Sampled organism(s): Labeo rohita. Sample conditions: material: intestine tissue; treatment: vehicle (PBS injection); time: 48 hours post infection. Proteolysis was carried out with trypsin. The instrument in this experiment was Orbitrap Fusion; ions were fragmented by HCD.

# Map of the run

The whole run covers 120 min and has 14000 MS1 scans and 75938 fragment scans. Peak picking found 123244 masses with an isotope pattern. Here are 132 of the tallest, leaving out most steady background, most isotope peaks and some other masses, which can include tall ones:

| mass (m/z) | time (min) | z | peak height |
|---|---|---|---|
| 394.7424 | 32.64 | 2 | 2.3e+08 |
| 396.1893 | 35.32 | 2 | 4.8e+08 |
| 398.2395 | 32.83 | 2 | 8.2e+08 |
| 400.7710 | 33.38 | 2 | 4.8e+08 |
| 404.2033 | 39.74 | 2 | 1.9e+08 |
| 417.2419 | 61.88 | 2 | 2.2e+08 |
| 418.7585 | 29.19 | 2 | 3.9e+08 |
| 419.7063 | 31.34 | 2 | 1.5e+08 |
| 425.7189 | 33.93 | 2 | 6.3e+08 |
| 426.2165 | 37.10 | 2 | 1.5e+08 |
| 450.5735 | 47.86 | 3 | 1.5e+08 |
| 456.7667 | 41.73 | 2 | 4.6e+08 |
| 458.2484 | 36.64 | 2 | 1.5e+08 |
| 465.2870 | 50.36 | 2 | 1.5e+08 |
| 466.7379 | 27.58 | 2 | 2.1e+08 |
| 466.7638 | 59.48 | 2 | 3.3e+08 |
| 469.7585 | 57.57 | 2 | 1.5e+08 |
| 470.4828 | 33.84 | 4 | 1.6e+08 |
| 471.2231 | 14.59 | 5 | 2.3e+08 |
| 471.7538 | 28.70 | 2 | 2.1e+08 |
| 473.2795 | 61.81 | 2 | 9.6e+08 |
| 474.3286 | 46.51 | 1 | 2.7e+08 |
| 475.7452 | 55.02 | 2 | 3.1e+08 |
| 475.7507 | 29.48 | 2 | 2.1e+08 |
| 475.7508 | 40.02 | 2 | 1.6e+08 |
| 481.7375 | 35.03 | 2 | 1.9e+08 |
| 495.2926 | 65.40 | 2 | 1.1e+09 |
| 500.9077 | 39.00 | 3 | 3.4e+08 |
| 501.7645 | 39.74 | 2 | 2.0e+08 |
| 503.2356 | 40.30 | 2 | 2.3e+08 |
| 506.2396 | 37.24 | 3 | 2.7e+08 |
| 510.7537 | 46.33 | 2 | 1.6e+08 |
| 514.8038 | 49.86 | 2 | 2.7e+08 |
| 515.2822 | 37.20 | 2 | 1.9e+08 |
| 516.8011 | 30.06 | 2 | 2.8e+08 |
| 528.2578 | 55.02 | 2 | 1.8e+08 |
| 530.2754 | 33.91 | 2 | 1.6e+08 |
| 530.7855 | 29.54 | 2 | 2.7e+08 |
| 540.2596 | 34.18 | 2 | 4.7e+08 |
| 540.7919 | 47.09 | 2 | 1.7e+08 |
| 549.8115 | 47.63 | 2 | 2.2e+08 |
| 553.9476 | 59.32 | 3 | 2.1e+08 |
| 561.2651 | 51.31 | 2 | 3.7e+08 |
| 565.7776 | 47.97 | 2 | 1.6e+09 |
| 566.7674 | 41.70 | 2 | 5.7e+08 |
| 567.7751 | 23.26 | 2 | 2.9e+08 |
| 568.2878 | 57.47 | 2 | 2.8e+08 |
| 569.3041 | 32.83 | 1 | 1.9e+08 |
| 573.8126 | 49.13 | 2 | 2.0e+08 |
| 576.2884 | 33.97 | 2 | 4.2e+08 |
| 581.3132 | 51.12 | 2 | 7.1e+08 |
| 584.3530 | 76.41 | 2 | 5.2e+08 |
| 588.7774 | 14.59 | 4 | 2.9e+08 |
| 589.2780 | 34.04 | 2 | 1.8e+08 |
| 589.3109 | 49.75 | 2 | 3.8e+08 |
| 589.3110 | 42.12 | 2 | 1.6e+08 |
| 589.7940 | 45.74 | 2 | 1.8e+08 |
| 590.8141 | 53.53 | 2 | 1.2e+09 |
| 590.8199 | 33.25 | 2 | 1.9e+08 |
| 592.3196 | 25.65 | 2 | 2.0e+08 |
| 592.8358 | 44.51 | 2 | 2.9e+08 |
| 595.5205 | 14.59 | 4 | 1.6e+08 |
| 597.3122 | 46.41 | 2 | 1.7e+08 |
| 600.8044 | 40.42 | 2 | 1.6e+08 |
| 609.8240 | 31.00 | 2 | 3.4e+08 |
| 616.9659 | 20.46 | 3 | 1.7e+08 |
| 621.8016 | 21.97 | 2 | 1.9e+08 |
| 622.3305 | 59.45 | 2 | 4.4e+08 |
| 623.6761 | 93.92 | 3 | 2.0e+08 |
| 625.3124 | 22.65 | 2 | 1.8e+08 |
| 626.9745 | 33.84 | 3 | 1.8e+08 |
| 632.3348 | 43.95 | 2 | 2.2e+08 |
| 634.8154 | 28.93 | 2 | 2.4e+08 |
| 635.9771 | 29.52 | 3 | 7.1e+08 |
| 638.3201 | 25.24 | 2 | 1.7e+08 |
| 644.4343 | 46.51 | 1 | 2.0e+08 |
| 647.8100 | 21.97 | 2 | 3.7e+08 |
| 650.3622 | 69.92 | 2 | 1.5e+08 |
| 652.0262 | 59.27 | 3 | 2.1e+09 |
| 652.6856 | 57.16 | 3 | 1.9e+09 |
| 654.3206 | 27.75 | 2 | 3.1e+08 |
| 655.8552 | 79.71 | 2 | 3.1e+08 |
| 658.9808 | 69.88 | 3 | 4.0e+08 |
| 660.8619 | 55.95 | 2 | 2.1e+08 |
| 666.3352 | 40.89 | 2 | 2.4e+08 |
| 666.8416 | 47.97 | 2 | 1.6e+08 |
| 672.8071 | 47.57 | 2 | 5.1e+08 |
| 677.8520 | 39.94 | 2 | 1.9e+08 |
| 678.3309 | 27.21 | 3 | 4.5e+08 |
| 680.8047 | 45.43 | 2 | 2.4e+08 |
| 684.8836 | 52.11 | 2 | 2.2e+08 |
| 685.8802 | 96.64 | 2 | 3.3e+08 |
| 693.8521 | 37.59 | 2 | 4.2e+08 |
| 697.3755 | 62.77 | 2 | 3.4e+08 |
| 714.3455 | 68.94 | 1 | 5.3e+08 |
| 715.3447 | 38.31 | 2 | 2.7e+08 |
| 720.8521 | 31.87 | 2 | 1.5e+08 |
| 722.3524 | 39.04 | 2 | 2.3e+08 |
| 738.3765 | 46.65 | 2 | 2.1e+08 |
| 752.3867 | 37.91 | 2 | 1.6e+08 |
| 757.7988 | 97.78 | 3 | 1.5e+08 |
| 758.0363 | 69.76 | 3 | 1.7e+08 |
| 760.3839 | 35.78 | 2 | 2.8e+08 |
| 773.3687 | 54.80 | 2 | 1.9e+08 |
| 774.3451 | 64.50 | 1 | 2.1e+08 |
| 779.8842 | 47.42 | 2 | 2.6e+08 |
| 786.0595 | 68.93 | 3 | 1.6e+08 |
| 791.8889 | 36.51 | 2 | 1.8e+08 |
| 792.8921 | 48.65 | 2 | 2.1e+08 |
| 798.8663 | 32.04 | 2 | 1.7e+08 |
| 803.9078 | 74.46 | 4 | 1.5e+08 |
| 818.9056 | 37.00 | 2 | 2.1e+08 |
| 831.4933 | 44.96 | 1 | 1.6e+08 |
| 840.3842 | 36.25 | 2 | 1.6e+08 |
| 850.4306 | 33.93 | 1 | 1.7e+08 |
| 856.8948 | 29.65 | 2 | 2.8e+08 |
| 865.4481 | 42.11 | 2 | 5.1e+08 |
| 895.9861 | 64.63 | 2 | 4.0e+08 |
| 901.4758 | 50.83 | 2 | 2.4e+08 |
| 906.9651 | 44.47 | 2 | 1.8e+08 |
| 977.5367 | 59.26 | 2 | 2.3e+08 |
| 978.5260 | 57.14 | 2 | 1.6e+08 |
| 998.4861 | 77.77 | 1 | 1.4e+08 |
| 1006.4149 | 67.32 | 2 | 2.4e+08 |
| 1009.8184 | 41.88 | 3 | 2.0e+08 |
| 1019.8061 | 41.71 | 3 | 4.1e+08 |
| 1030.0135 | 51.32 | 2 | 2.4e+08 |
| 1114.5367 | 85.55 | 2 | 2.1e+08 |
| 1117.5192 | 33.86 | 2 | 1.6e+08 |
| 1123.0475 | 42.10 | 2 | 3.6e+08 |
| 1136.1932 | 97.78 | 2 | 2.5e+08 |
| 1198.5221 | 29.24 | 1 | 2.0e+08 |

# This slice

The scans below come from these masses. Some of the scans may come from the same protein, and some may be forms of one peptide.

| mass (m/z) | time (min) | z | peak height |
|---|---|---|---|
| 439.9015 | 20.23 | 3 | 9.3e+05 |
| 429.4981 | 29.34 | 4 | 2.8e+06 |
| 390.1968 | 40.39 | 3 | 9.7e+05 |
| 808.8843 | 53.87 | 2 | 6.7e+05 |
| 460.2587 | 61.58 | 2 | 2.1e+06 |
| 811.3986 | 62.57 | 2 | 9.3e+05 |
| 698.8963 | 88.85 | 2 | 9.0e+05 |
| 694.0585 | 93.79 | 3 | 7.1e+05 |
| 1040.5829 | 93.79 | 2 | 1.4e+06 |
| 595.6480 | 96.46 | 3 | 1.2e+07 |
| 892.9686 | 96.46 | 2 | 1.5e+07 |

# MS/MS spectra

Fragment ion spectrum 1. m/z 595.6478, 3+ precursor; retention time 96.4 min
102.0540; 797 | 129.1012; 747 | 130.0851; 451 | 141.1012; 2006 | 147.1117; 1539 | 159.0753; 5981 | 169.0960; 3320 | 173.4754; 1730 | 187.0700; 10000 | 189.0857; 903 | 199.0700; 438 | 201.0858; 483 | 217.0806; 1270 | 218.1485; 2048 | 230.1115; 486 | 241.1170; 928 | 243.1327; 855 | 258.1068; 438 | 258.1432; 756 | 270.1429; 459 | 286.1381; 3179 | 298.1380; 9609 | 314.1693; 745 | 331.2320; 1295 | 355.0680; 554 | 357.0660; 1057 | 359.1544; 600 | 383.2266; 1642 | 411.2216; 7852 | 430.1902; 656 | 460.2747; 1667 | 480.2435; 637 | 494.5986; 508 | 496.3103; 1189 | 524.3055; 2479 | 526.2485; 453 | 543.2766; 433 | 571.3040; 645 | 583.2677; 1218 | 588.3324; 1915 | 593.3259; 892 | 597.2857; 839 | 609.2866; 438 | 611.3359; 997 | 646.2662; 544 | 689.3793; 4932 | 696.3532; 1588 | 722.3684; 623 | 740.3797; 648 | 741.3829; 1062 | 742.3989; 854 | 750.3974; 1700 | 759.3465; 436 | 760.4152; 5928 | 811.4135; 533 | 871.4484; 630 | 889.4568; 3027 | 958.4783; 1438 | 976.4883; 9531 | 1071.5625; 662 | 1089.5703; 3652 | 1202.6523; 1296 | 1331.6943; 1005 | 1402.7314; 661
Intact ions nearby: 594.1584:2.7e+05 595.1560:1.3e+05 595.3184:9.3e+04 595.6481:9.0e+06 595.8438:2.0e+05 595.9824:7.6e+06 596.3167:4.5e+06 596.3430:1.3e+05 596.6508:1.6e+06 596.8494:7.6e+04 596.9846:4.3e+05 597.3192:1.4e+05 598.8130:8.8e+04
Candidates, best first:
- DAVPAELLSEATQELAK - 99%
Marked peaks:
187.0700,b2
298.1380,PAE internal
976.4883,y9
411.2216,PAEL internal
159.0753,a2
760.4152,y7
689.3793,y6
1089.5703,y10
169.0960,PA internal
286.1381,b3
889.4568,y8
524.3055,PAELL internal
218.1485,y2
141.1012,PA-CO internal
588.3324,y5
750.3974,y14++
460.2747,y4
696.3532,b7
147.1117,y1
958.4783,y9-H2O
1202.6523,y11
331.2320,y3
217.0806,SE internal
583.2677,b6
1331.6943,y12
611.3359,PAELLS internal
189.0857,SE-CO internal
243.1327,EL internal
742.3989,y7-H2O
102.0540,E immonium
258.1432,a3
129.1012,y1-H2O
314.1693,AEL internal
1071.5625,y10-H2O
1402.7314,y13
430.1902,EATQ internal
571.3040,y5-NH3
871.4484,y8-H2O
359.1544,TQE internal
230.1115,TQ internal
201.0858,AE internal
130.0851,y1-NH3
199.0700,SE-H2O internal
258.1068,QE internal

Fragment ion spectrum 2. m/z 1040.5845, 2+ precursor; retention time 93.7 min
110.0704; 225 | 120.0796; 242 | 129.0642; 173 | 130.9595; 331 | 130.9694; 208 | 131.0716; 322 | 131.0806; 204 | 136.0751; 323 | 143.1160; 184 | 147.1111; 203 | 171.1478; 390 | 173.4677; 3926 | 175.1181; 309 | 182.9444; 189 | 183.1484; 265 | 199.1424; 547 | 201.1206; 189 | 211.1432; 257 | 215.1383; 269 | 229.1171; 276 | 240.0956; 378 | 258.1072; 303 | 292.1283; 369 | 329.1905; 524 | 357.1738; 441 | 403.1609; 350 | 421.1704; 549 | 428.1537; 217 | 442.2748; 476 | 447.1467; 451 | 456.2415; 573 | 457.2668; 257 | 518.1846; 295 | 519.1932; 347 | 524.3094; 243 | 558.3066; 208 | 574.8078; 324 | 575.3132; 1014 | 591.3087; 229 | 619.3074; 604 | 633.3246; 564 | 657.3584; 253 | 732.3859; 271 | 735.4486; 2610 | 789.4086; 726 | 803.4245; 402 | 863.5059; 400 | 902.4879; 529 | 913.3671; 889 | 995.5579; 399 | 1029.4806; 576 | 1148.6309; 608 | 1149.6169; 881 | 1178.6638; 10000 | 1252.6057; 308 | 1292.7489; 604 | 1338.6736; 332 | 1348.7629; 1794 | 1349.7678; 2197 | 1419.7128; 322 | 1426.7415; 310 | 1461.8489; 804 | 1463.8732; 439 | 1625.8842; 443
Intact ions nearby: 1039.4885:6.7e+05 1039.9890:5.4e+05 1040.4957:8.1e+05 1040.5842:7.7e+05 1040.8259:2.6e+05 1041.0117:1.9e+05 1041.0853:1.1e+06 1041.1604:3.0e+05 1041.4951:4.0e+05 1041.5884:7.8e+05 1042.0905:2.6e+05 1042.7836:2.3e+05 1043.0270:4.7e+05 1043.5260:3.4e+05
Candidates, best first:
- VVEQYLGIPFAQPPVGPLR - 99%
Marked peaks:
1178.6638,y11
735.4486,y7
1349.7678,y13 13C
1348.7629,y13
1461.8489,y14
789.4086,b7
619.3074,b5
456.2415,b4
421.1704,EQY internal
199.1424,b2
902.4879,b8
442.2748,y4
357.1738,VEQ internal
863.5059,y8
171.1478,a2
240.0956,EQ-H2O internal
292.1283,QY internal
403.1609,EQY-H2O internal
136.0751,Y immonium
175.1181,y1
258.1072,EQ internal
229.1171,VE internal
732.3859,b6
183.1484,IP-CO internal
211.1432,IP internal
524.3094,y5-NH3
120.0796,F immonium
591.3087,a5
201.1206,VE-CO internal

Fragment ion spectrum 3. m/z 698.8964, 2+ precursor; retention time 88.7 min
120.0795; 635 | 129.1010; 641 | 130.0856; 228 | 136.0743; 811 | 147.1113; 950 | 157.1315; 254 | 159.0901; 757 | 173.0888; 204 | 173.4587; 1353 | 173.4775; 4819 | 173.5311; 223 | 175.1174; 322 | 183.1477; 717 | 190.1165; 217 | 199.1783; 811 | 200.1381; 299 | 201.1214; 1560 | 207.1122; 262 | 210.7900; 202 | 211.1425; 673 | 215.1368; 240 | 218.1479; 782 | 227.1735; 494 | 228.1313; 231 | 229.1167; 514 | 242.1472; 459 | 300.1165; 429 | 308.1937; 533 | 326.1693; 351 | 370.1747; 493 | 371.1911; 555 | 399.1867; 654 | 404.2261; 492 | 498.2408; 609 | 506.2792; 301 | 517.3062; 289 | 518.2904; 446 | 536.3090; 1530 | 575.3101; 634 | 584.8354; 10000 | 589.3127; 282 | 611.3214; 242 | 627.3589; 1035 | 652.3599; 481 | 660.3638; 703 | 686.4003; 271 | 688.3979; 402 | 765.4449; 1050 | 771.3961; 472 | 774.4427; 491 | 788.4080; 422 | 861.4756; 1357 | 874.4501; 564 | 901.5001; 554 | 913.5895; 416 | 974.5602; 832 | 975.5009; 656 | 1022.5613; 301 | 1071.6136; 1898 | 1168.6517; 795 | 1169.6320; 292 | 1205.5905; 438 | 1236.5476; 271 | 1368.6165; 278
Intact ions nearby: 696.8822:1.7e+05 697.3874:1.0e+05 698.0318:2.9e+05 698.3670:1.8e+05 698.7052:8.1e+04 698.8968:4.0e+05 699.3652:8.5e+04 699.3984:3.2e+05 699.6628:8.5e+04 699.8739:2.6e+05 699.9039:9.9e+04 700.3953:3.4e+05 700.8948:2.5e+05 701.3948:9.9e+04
Candidates, best first:
- DLPPISGSIIWAK - 99%
Marked peaks:
584.8354,y11++
1071.6136,y10
201.1214,a2
536.3090,b5
861.4756,y8
147.1113,y1
974.5602,y9
199.1783,II-CO internal
1168.6517,y11
218.1479,y2
159.0901,W immonium
183.1477,LP-CO internal
211.1425,LP internal
129.1010,y1-H2O
308.1937,LPP internal
229.1167,b2
227.1735,II internal
404.2261,y3
774.4427,y7
518.2904,b5-H2O
326.1693,b3
200.1381,y2-H2O
517.3062,y4
130.0856,y1-NH3

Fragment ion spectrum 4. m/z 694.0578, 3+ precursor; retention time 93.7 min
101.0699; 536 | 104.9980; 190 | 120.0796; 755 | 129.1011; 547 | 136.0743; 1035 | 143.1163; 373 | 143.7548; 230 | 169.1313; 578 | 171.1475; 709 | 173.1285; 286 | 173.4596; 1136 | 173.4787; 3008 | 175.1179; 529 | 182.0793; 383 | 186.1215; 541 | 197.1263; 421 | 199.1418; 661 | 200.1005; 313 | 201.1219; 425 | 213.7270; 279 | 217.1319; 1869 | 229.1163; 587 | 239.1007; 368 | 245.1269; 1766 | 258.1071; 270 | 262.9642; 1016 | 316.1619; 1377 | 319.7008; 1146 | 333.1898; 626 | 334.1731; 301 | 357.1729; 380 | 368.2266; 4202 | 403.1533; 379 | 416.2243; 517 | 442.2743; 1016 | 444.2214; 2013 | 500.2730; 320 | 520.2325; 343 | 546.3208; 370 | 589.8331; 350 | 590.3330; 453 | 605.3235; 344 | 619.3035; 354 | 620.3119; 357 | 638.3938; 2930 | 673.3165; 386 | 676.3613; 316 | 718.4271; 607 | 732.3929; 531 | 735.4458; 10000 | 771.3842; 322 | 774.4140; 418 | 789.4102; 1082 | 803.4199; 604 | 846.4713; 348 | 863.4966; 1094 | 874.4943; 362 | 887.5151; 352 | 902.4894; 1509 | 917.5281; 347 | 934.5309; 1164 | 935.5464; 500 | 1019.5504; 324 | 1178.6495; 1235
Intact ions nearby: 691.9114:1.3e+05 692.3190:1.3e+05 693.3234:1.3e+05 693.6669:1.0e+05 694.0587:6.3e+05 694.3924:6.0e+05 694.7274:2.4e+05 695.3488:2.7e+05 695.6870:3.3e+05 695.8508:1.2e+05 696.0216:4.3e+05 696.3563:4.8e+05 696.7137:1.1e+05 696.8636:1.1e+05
Same neutral mass as scan 2, at another charge and at about the same time. Recurring here: scan 2's b6, b7, b8, y1, y4, y7, y8 and y11.
Candidates, best first:
- VVEQYLGIPFAQPPVGPLR - 99%
Marked peaks:
735.4458,y7
368.2266,y7++
638.3938,y6
444.2214,PFAQ internal
217.1319,PF-CO internal
245.1269,PF internal
902.4894,b8
316.1619,PFA internal
1178.6495,y11
934.5309,y9
319.7008,y6++
863.4966,y8
789.4102,b7
136.0743,Y immonium
442.2743,y4
120.0796,F immonium
171.1475,a2
199.1418,b2
229.1163,VE internal
169.1313,PV-CO internal
101.0699,Q immonium
732.3929,b6
175.1179,y1
590.3330,y11++ 13C
201.1219,VE-CO internal
197.1263,PV internal
357.1729,VEQ internal
874.4943,a8
619.3035,b5
589.8331,y11++
846.4713,y8-NH3
520.2325,VEQY internal
200.1005,AQ internal
334.1731,YLG internal
258.1071,EQ internal

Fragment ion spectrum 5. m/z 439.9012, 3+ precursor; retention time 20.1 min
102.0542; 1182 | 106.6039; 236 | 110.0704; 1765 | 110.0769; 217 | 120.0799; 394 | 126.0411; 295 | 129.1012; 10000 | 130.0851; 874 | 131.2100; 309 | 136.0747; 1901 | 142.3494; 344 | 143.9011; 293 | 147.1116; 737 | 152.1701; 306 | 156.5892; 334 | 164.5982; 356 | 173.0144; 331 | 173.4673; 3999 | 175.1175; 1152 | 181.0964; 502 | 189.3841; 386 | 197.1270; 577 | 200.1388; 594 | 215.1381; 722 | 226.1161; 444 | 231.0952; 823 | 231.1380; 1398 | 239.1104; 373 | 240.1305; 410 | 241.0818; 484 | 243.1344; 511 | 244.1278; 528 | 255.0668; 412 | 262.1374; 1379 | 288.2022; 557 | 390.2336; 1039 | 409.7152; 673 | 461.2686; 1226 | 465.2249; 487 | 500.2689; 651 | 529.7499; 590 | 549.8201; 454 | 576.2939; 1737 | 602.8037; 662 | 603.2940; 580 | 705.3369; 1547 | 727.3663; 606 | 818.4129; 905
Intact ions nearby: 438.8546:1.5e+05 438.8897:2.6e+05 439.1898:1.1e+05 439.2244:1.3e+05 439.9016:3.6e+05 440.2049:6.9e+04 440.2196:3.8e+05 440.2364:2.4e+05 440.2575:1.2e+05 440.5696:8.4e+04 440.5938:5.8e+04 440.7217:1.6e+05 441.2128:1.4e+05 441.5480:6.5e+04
Candidates, best first:
- LKEELEDAKDK - 99%
Marked peaks:
129.1012,y1-H2O
576.2939,y5
705.3369,y6
231.1380,y4++
262.1374,y2
461.2686,y4
102.0542,E immonium
390.2336,y3
818.4129,y7
130.0851,y1-NH3
147.1116,y1
409.7152,y7++
602.8037,y10++
500.2689,b4
529.7499,y9-H2O++
244.1278,y2-H2O
465.2249,y8-H2O++

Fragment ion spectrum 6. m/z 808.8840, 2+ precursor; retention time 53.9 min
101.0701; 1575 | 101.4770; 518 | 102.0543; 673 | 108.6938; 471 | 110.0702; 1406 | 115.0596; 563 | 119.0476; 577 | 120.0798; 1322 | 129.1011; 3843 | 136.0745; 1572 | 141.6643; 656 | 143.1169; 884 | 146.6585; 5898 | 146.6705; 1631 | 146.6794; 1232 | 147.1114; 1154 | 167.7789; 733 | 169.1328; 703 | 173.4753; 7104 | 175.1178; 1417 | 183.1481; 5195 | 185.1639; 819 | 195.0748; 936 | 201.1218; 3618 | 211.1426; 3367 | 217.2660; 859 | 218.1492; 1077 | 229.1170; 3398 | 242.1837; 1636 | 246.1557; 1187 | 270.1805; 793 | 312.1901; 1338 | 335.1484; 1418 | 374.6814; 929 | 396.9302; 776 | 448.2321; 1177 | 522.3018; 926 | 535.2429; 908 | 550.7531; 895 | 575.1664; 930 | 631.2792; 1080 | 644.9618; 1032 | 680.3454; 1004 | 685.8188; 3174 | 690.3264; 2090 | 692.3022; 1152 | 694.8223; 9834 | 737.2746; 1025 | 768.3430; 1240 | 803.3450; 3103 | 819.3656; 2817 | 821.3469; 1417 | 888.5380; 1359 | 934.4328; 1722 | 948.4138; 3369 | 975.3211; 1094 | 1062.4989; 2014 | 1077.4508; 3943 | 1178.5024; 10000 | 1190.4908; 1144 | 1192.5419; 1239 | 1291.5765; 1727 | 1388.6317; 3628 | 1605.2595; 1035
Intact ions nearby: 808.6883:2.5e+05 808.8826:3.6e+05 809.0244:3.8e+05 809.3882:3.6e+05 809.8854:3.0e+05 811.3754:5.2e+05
Candidates, best first:
- VEPLTEEENQLC[Carbamidomethyl]R - 99%
Marked peaks:
1178.5024,y9
694.8223,y11++
183.1481,PL-CO internal
1077.4508,y8
1388.6317,y11
201.1218,a2
229.1170,b2
948.4138,y7
211.1426,PL internal
685.8188,y11-H2O++
819.3656,y6
690.3264,y5
1291.5765,y10
101.0701,Q immonium
335.1484,y2
175.1178,y1
312.1901,PLT internal
448.2321,y3
102.0543,E immonium

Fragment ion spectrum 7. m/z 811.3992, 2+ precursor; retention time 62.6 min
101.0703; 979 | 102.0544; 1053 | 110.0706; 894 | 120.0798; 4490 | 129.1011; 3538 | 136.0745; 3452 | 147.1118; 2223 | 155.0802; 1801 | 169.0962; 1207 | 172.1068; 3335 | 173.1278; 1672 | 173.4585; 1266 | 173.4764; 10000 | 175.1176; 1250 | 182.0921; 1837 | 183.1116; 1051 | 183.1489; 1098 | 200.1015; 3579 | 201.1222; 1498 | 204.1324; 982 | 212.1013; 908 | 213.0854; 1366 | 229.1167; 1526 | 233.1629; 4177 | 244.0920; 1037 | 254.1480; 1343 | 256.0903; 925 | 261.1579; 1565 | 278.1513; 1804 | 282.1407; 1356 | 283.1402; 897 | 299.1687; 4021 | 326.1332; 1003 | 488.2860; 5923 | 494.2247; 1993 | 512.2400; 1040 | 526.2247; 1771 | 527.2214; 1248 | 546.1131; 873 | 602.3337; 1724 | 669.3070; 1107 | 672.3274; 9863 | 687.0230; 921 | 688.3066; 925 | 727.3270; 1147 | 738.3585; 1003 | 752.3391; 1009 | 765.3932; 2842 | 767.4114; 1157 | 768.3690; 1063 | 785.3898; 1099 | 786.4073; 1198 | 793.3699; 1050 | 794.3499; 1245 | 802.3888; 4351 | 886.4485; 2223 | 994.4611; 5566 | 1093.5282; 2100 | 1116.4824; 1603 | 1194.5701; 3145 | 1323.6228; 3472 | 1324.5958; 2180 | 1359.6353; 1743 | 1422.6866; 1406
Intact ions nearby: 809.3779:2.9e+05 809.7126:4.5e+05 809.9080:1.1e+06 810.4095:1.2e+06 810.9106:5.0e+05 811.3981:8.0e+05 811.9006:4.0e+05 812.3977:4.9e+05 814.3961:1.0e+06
Candidates, best first:
- QAVETVNDYNPLMK - 99%
Marked peaks:
488.2860,y4
994.4611,y8
802.3888,precursor-H2O++
299.1687,b3
200.1015,b2
129.1011,y1-H2O
1323.6228,y11
136.0745,Y immonium
172.1068,a2
1194.5701,y10
765.3932,y6
147.1118,y1
1093.5282,y9
182.0921,b2-H2O
278.1513,y2
602.3337,y5
173.1278,TV-CO internal
1116.4824,b10-H2O
229.1167,VE internal
201.1222,TV internal
1422.6866,y12
282.1407,b3-NH3
102.0544,E immonium
183.1116,TV-H2O internal
738.3585,y13-H2O++
101.0703,a1
212.1013,NP internal

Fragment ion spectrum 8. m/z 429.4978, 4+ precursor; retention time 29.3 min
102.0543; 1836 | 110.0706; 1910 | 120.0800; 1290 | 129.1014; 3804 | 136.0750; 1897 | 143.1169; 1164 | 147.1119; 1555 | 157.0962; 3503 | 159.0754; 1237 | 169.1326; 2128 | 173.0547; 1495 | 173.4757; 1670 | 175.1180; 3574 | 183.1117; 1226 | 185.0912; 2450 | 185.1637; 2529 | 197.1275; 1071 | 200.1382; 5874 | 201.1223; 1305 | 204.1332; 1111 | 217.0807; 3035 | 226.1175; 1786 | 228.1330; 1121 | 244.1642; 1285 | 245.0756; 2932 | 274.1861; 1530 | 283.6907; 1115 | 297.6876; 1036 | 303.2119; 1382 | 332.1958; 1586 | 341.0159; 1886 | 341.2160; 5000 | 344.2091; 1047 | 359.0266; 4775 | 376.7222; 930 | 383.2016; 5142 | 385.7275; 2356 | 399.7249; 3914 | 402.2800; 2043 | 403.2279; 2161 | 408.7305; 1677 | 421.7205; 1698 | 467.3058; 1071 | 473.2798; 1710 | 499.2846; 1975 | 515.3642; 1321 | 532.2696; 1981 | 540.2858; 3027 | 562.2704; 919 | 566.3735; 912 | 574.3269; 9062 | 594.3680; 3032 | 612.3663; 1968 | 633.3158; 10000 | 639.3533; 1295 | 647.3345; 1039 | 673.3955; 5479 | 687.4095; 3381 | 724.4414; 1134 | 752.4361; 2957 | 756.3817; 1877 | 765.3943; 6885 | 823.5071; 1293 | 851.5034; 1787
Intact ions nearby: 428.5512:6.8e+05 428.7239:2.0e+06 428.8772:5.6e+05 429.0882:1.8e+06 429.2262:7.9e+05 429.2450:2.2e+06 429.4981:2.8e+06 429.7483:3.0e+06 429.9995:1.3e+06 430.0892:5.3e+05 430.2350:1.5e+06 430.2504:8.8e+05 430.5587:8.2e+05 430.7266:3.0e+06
Candidates, best first:
- VLRPQVSAVPQHAQGK - 99%
Marked peaks:
765.3943,y7
383.2016,y7++
129.1014,y1-H2O
594.3680,b5
540.2858,y5
185.1637,a2
403.2279,y4
110.0706,H immonium
851.5034,b8
147.1119,y1
823.5071,a8
204.1332,y2
297.6876,b5++
562.2704,PQHAQ internal
566.3735,a5

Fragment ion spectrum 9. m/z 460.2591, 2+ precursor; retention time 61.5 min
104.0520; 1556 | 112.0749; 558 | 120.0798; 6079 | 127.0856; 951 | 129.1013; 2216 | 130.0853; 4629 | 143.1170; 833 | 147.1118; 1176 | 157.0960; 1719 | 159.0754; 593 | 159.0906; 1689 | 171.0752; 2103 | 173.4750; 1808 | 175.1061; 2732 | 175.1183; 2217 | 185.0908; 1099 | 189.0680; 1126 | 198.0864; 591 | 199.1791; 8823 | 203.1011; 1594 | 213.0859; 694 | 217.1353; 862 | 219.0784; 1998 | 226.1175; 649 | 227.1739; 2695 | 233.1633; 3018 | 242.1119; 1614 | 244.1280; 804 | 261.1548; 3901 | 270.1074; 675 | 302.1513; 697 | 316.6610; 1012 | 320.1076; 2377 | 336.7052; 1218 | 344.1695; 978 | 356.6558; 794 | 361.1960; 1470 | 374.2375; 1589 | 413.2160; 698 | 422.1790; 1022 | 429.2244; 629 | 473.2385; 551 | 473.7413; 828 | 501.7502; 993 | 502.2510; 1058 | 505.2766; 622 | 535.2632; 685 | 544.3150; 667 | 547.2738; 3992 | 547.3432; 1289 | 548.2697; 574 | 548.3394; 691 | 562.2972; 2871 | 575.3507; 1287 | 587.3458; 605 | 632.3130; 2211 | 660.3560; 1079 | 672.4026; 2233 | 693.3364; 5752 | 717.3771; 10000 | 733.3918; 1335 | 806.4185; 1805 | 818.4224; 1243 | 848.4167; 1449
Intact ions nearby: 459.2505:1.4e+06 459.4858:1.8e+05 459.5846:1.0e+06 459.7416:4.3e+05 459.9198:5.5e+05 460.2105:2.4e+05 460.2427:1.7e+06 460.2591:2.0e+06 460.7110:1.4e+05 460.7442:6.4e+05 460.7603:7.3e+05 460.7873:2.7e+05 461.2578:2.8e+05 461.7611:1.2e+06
Candidates, best first:
- LLMGMLNK - 99%
Marked peaks:
199.1791,a2
693.3364,y6
130.0853,y1-NH3
261.1548,y2
562.2972,y5
227.1739,b2
320.1076,MGM internal
129.1013,y1-H2O
806.4185,y7
374.2375,y3
104.0520,M immonium
147.1118,y1
244.1280,y2-NH3
302.1513,LMG internal
505.2766,y4
Apparently also in the isolation window: TTGIWWR/2 at m/z 460.24, with y1 175.1183, b2 203.1011, y2 361.1960, y3 547.2738, y4 660.3560, y5 717.3771, y6 818.4224

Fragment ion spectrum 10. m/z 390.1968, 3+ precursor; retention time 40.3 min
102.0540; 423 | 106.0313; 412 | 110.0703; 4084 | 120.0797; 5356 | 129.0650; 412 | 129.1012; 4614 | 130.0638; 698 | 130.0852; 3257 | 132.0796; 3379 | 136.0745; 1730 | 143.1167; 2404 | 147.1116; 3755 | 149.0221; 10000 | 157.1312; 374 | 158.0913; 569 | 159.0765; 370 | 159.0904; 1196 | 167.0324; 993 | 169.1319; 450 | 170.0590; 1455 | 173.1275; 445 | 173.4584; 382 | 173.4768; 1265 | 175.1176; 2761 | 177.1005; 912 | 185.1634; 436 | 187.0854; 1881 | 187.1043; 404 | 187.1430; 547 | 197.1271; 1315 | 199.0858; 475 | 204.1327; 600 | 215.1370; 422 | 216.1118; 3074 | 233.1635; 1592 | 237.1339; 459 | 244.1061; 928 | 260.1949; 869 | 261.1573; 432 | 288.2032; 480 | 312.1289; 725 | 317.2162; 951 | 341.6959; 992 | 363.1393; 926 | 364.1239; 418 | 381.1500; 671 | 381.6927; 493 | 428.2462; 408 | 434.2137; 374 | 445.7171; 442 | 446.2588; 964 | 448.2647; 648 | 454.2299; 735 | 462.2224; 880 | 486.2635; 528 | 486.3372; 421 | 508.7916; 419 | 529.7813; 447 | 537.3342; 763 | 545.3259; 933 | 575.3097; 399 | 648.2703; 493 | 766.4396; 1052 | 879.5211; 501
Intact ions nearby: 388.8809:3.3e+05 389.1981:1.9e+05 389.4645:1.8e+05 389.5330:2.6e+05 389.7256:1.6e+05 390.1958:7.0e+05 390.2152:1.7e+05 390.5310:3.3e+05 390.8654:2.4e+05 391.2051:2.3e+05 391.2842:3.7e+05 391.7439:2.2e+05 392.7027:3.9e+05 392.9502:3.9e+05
Candidates, best first:
- GWENHVEGLK - 98%
Marked peaks:
129.1012,y1-H2O
110.0703,H immonium
147.1116,y1
130.0852,y1-NH3
216.1118,a2
159.0904,W immonium
341.6959,y6++
446.2588,y4
317.2162,y3
545.3259,y5
244.1061,b2
363.1393,ENH-H2O internal
260.1949,y2
454.2299,y8-H2O++
381.1500,ENH internal
102.0540,E immonium
428.2462,y4-H2O

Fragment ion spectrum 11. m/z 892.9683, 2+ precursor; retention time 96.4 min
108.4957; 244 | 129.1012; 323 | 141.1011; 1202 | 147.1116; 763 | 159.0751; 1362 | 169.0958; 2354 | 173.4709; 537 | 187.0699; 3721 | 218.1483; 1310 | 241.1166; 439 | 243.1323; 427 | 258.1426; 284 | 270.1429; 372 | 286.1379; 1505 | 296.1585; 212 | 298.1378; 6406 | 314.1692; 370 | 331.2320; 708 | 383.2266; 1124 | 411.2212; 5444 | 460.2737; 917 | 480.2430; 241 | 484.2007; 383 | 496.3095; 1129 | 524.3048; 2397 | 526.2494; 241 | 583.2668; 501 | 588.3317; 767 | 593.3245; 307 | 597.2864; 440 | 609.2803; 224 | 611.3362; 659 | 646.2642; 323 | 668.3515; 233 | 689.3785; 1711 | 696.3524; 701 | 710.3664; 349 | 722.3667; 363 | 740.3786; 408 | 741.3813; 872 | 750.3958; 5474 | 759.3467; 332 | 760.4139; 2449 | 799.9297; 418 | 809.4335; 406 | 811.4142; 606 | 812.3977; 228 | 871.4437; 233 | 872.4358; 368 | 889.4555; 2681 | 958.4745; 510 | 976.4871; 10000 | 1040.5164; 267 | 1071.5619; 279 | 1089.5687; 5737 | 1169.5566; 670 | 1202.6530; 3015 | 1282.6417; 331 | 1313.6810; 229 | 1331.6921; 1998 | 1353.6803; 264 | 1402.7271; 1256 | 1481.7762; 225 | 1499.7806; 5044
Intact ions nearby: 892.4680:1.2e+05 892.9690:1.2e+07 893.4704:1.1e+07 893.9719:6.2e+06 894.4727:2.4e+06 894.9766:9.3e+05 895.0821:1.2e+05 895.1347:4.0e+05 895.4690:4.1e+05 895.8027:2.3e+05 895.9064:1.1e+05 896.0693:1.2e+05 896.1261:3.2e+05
The same neutral mass as scan 1, in a different charge state and at about the same time. Recurring here: scan 1's y7, y8, y9, y10, y11, y12, y13 and y14++.
Candidates, best first:
- DAVPAELLSEATQELAK - 99%
Marked peaks:
976.4871,y9
298.1378,PAE internal
1089.5687,y10
750.3958,y14++
411.2212,PAEL internal
1499.7806,y14
187.0699,b2
1202.6530,y11
889.4555,y8
760.4139,y7
524.3048,PAELL internal
169.0958,PA internal
1331.6921,y12
689.3785,y6
286.1379,b3
159.0751,a2
218.1483,y2
1402.7271,y13
141.1011,PA-CO internal
460.2737,y4
588.3317,y5
147.1116,y1
331.2320,y3
696.3524,b7
611.3362,PAELLS internal
958.4745,y9-H2O
583.2668,b6
243.1323,EL internal
799.9297,y15++
809.4335,b8
314.1692,AEL internal
872.4358,y8-NH3
129.1012,y1-H2O
258.1426,a3
1071.5619,y10-H2O
668.3515,a7
871.4437,y8-H2O
1313.6810,y12-H2O
1481.7762,y14-H2O
296.1585,AEL-H2O internal

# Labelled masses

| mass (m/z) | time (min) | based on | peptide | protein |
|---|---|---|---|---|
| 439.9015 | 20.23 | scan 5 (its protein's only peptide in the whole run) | LKEELEDAKDK | Eukaryotic translation initiation factor 4 gamma 1-like isoform X1 (A0A498N6N5) (rests on one peptide) |
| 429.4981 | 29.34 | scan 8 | VLRPQVSAVPQHAQGK | Cytoplasmic dynein 1 heavy chain 1 (A0A498LJD8) |
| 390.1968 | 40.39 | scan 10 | GWENHVEGLK | Cytoplasmic dynein 1 heavy chain 1 (A0A498LJD8) |
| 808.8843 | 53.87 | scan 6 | VEPLTEEENQLC[Carbamidomethyl]R | Carboxylic ester hydrolase (A0A498MFY3) |
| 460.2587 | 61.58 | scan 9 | LLMGMLNK | Macrophage migration inhibitory factor (A0ABQ8M590) |
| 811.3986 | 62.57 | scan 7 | QAVETVNDYNPLMK | Cytoplasmic dynein 1 heavy chain 1 (A0A498LJD8) |
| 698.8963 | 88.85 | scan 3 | DLPPISGSIIWAK | Cytoplasmic dynein 1 heavy chain 1 (A0A498LJD8) |
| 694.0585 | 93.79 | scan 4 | VVEQYLGIPFAQPPVGPLR | Carboxylic ester hydrolase (A0A498MFY3) |
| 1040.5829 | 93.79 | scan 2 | VVEQYLGIPFAQPPVGPLR | Carboxylic ester hydrolase (A0A498MFY3) |
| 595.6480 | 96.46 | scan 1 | DAVPAELLSEATQELAK | Macrophage migration inhibitory factor (A0ABQ8M590) |
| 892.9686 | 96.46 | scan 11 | DAVPAELLSEATQELAK | Macrophage migration inhibitory factor (A0ABQ8M590) |

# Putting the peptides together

- Scans 1, 9 and 11: 2 peptides of Macrophage migration inhibitory factor (H4Q32_021070, A0ABQ8M590). These scans cover residues 13-29 and 79-86 of its 115 residues.
- Scans 2, 4 and 6: 2 peptides of Carboxylic ester hydrolase (ROHU_026428, A0A498MFY3). These scans cover residues 51-69 and 398-410 of its 477 residues.
- Scans 3, 7, 8 and 10: 4 peptides of Cytoplasmic dynein 1 heavy chain 1 (ROHU_035598, A0A498LJD8). These scans cover residues 323-336, 482-497, 639-651 and 671-680 of its 3352 residues.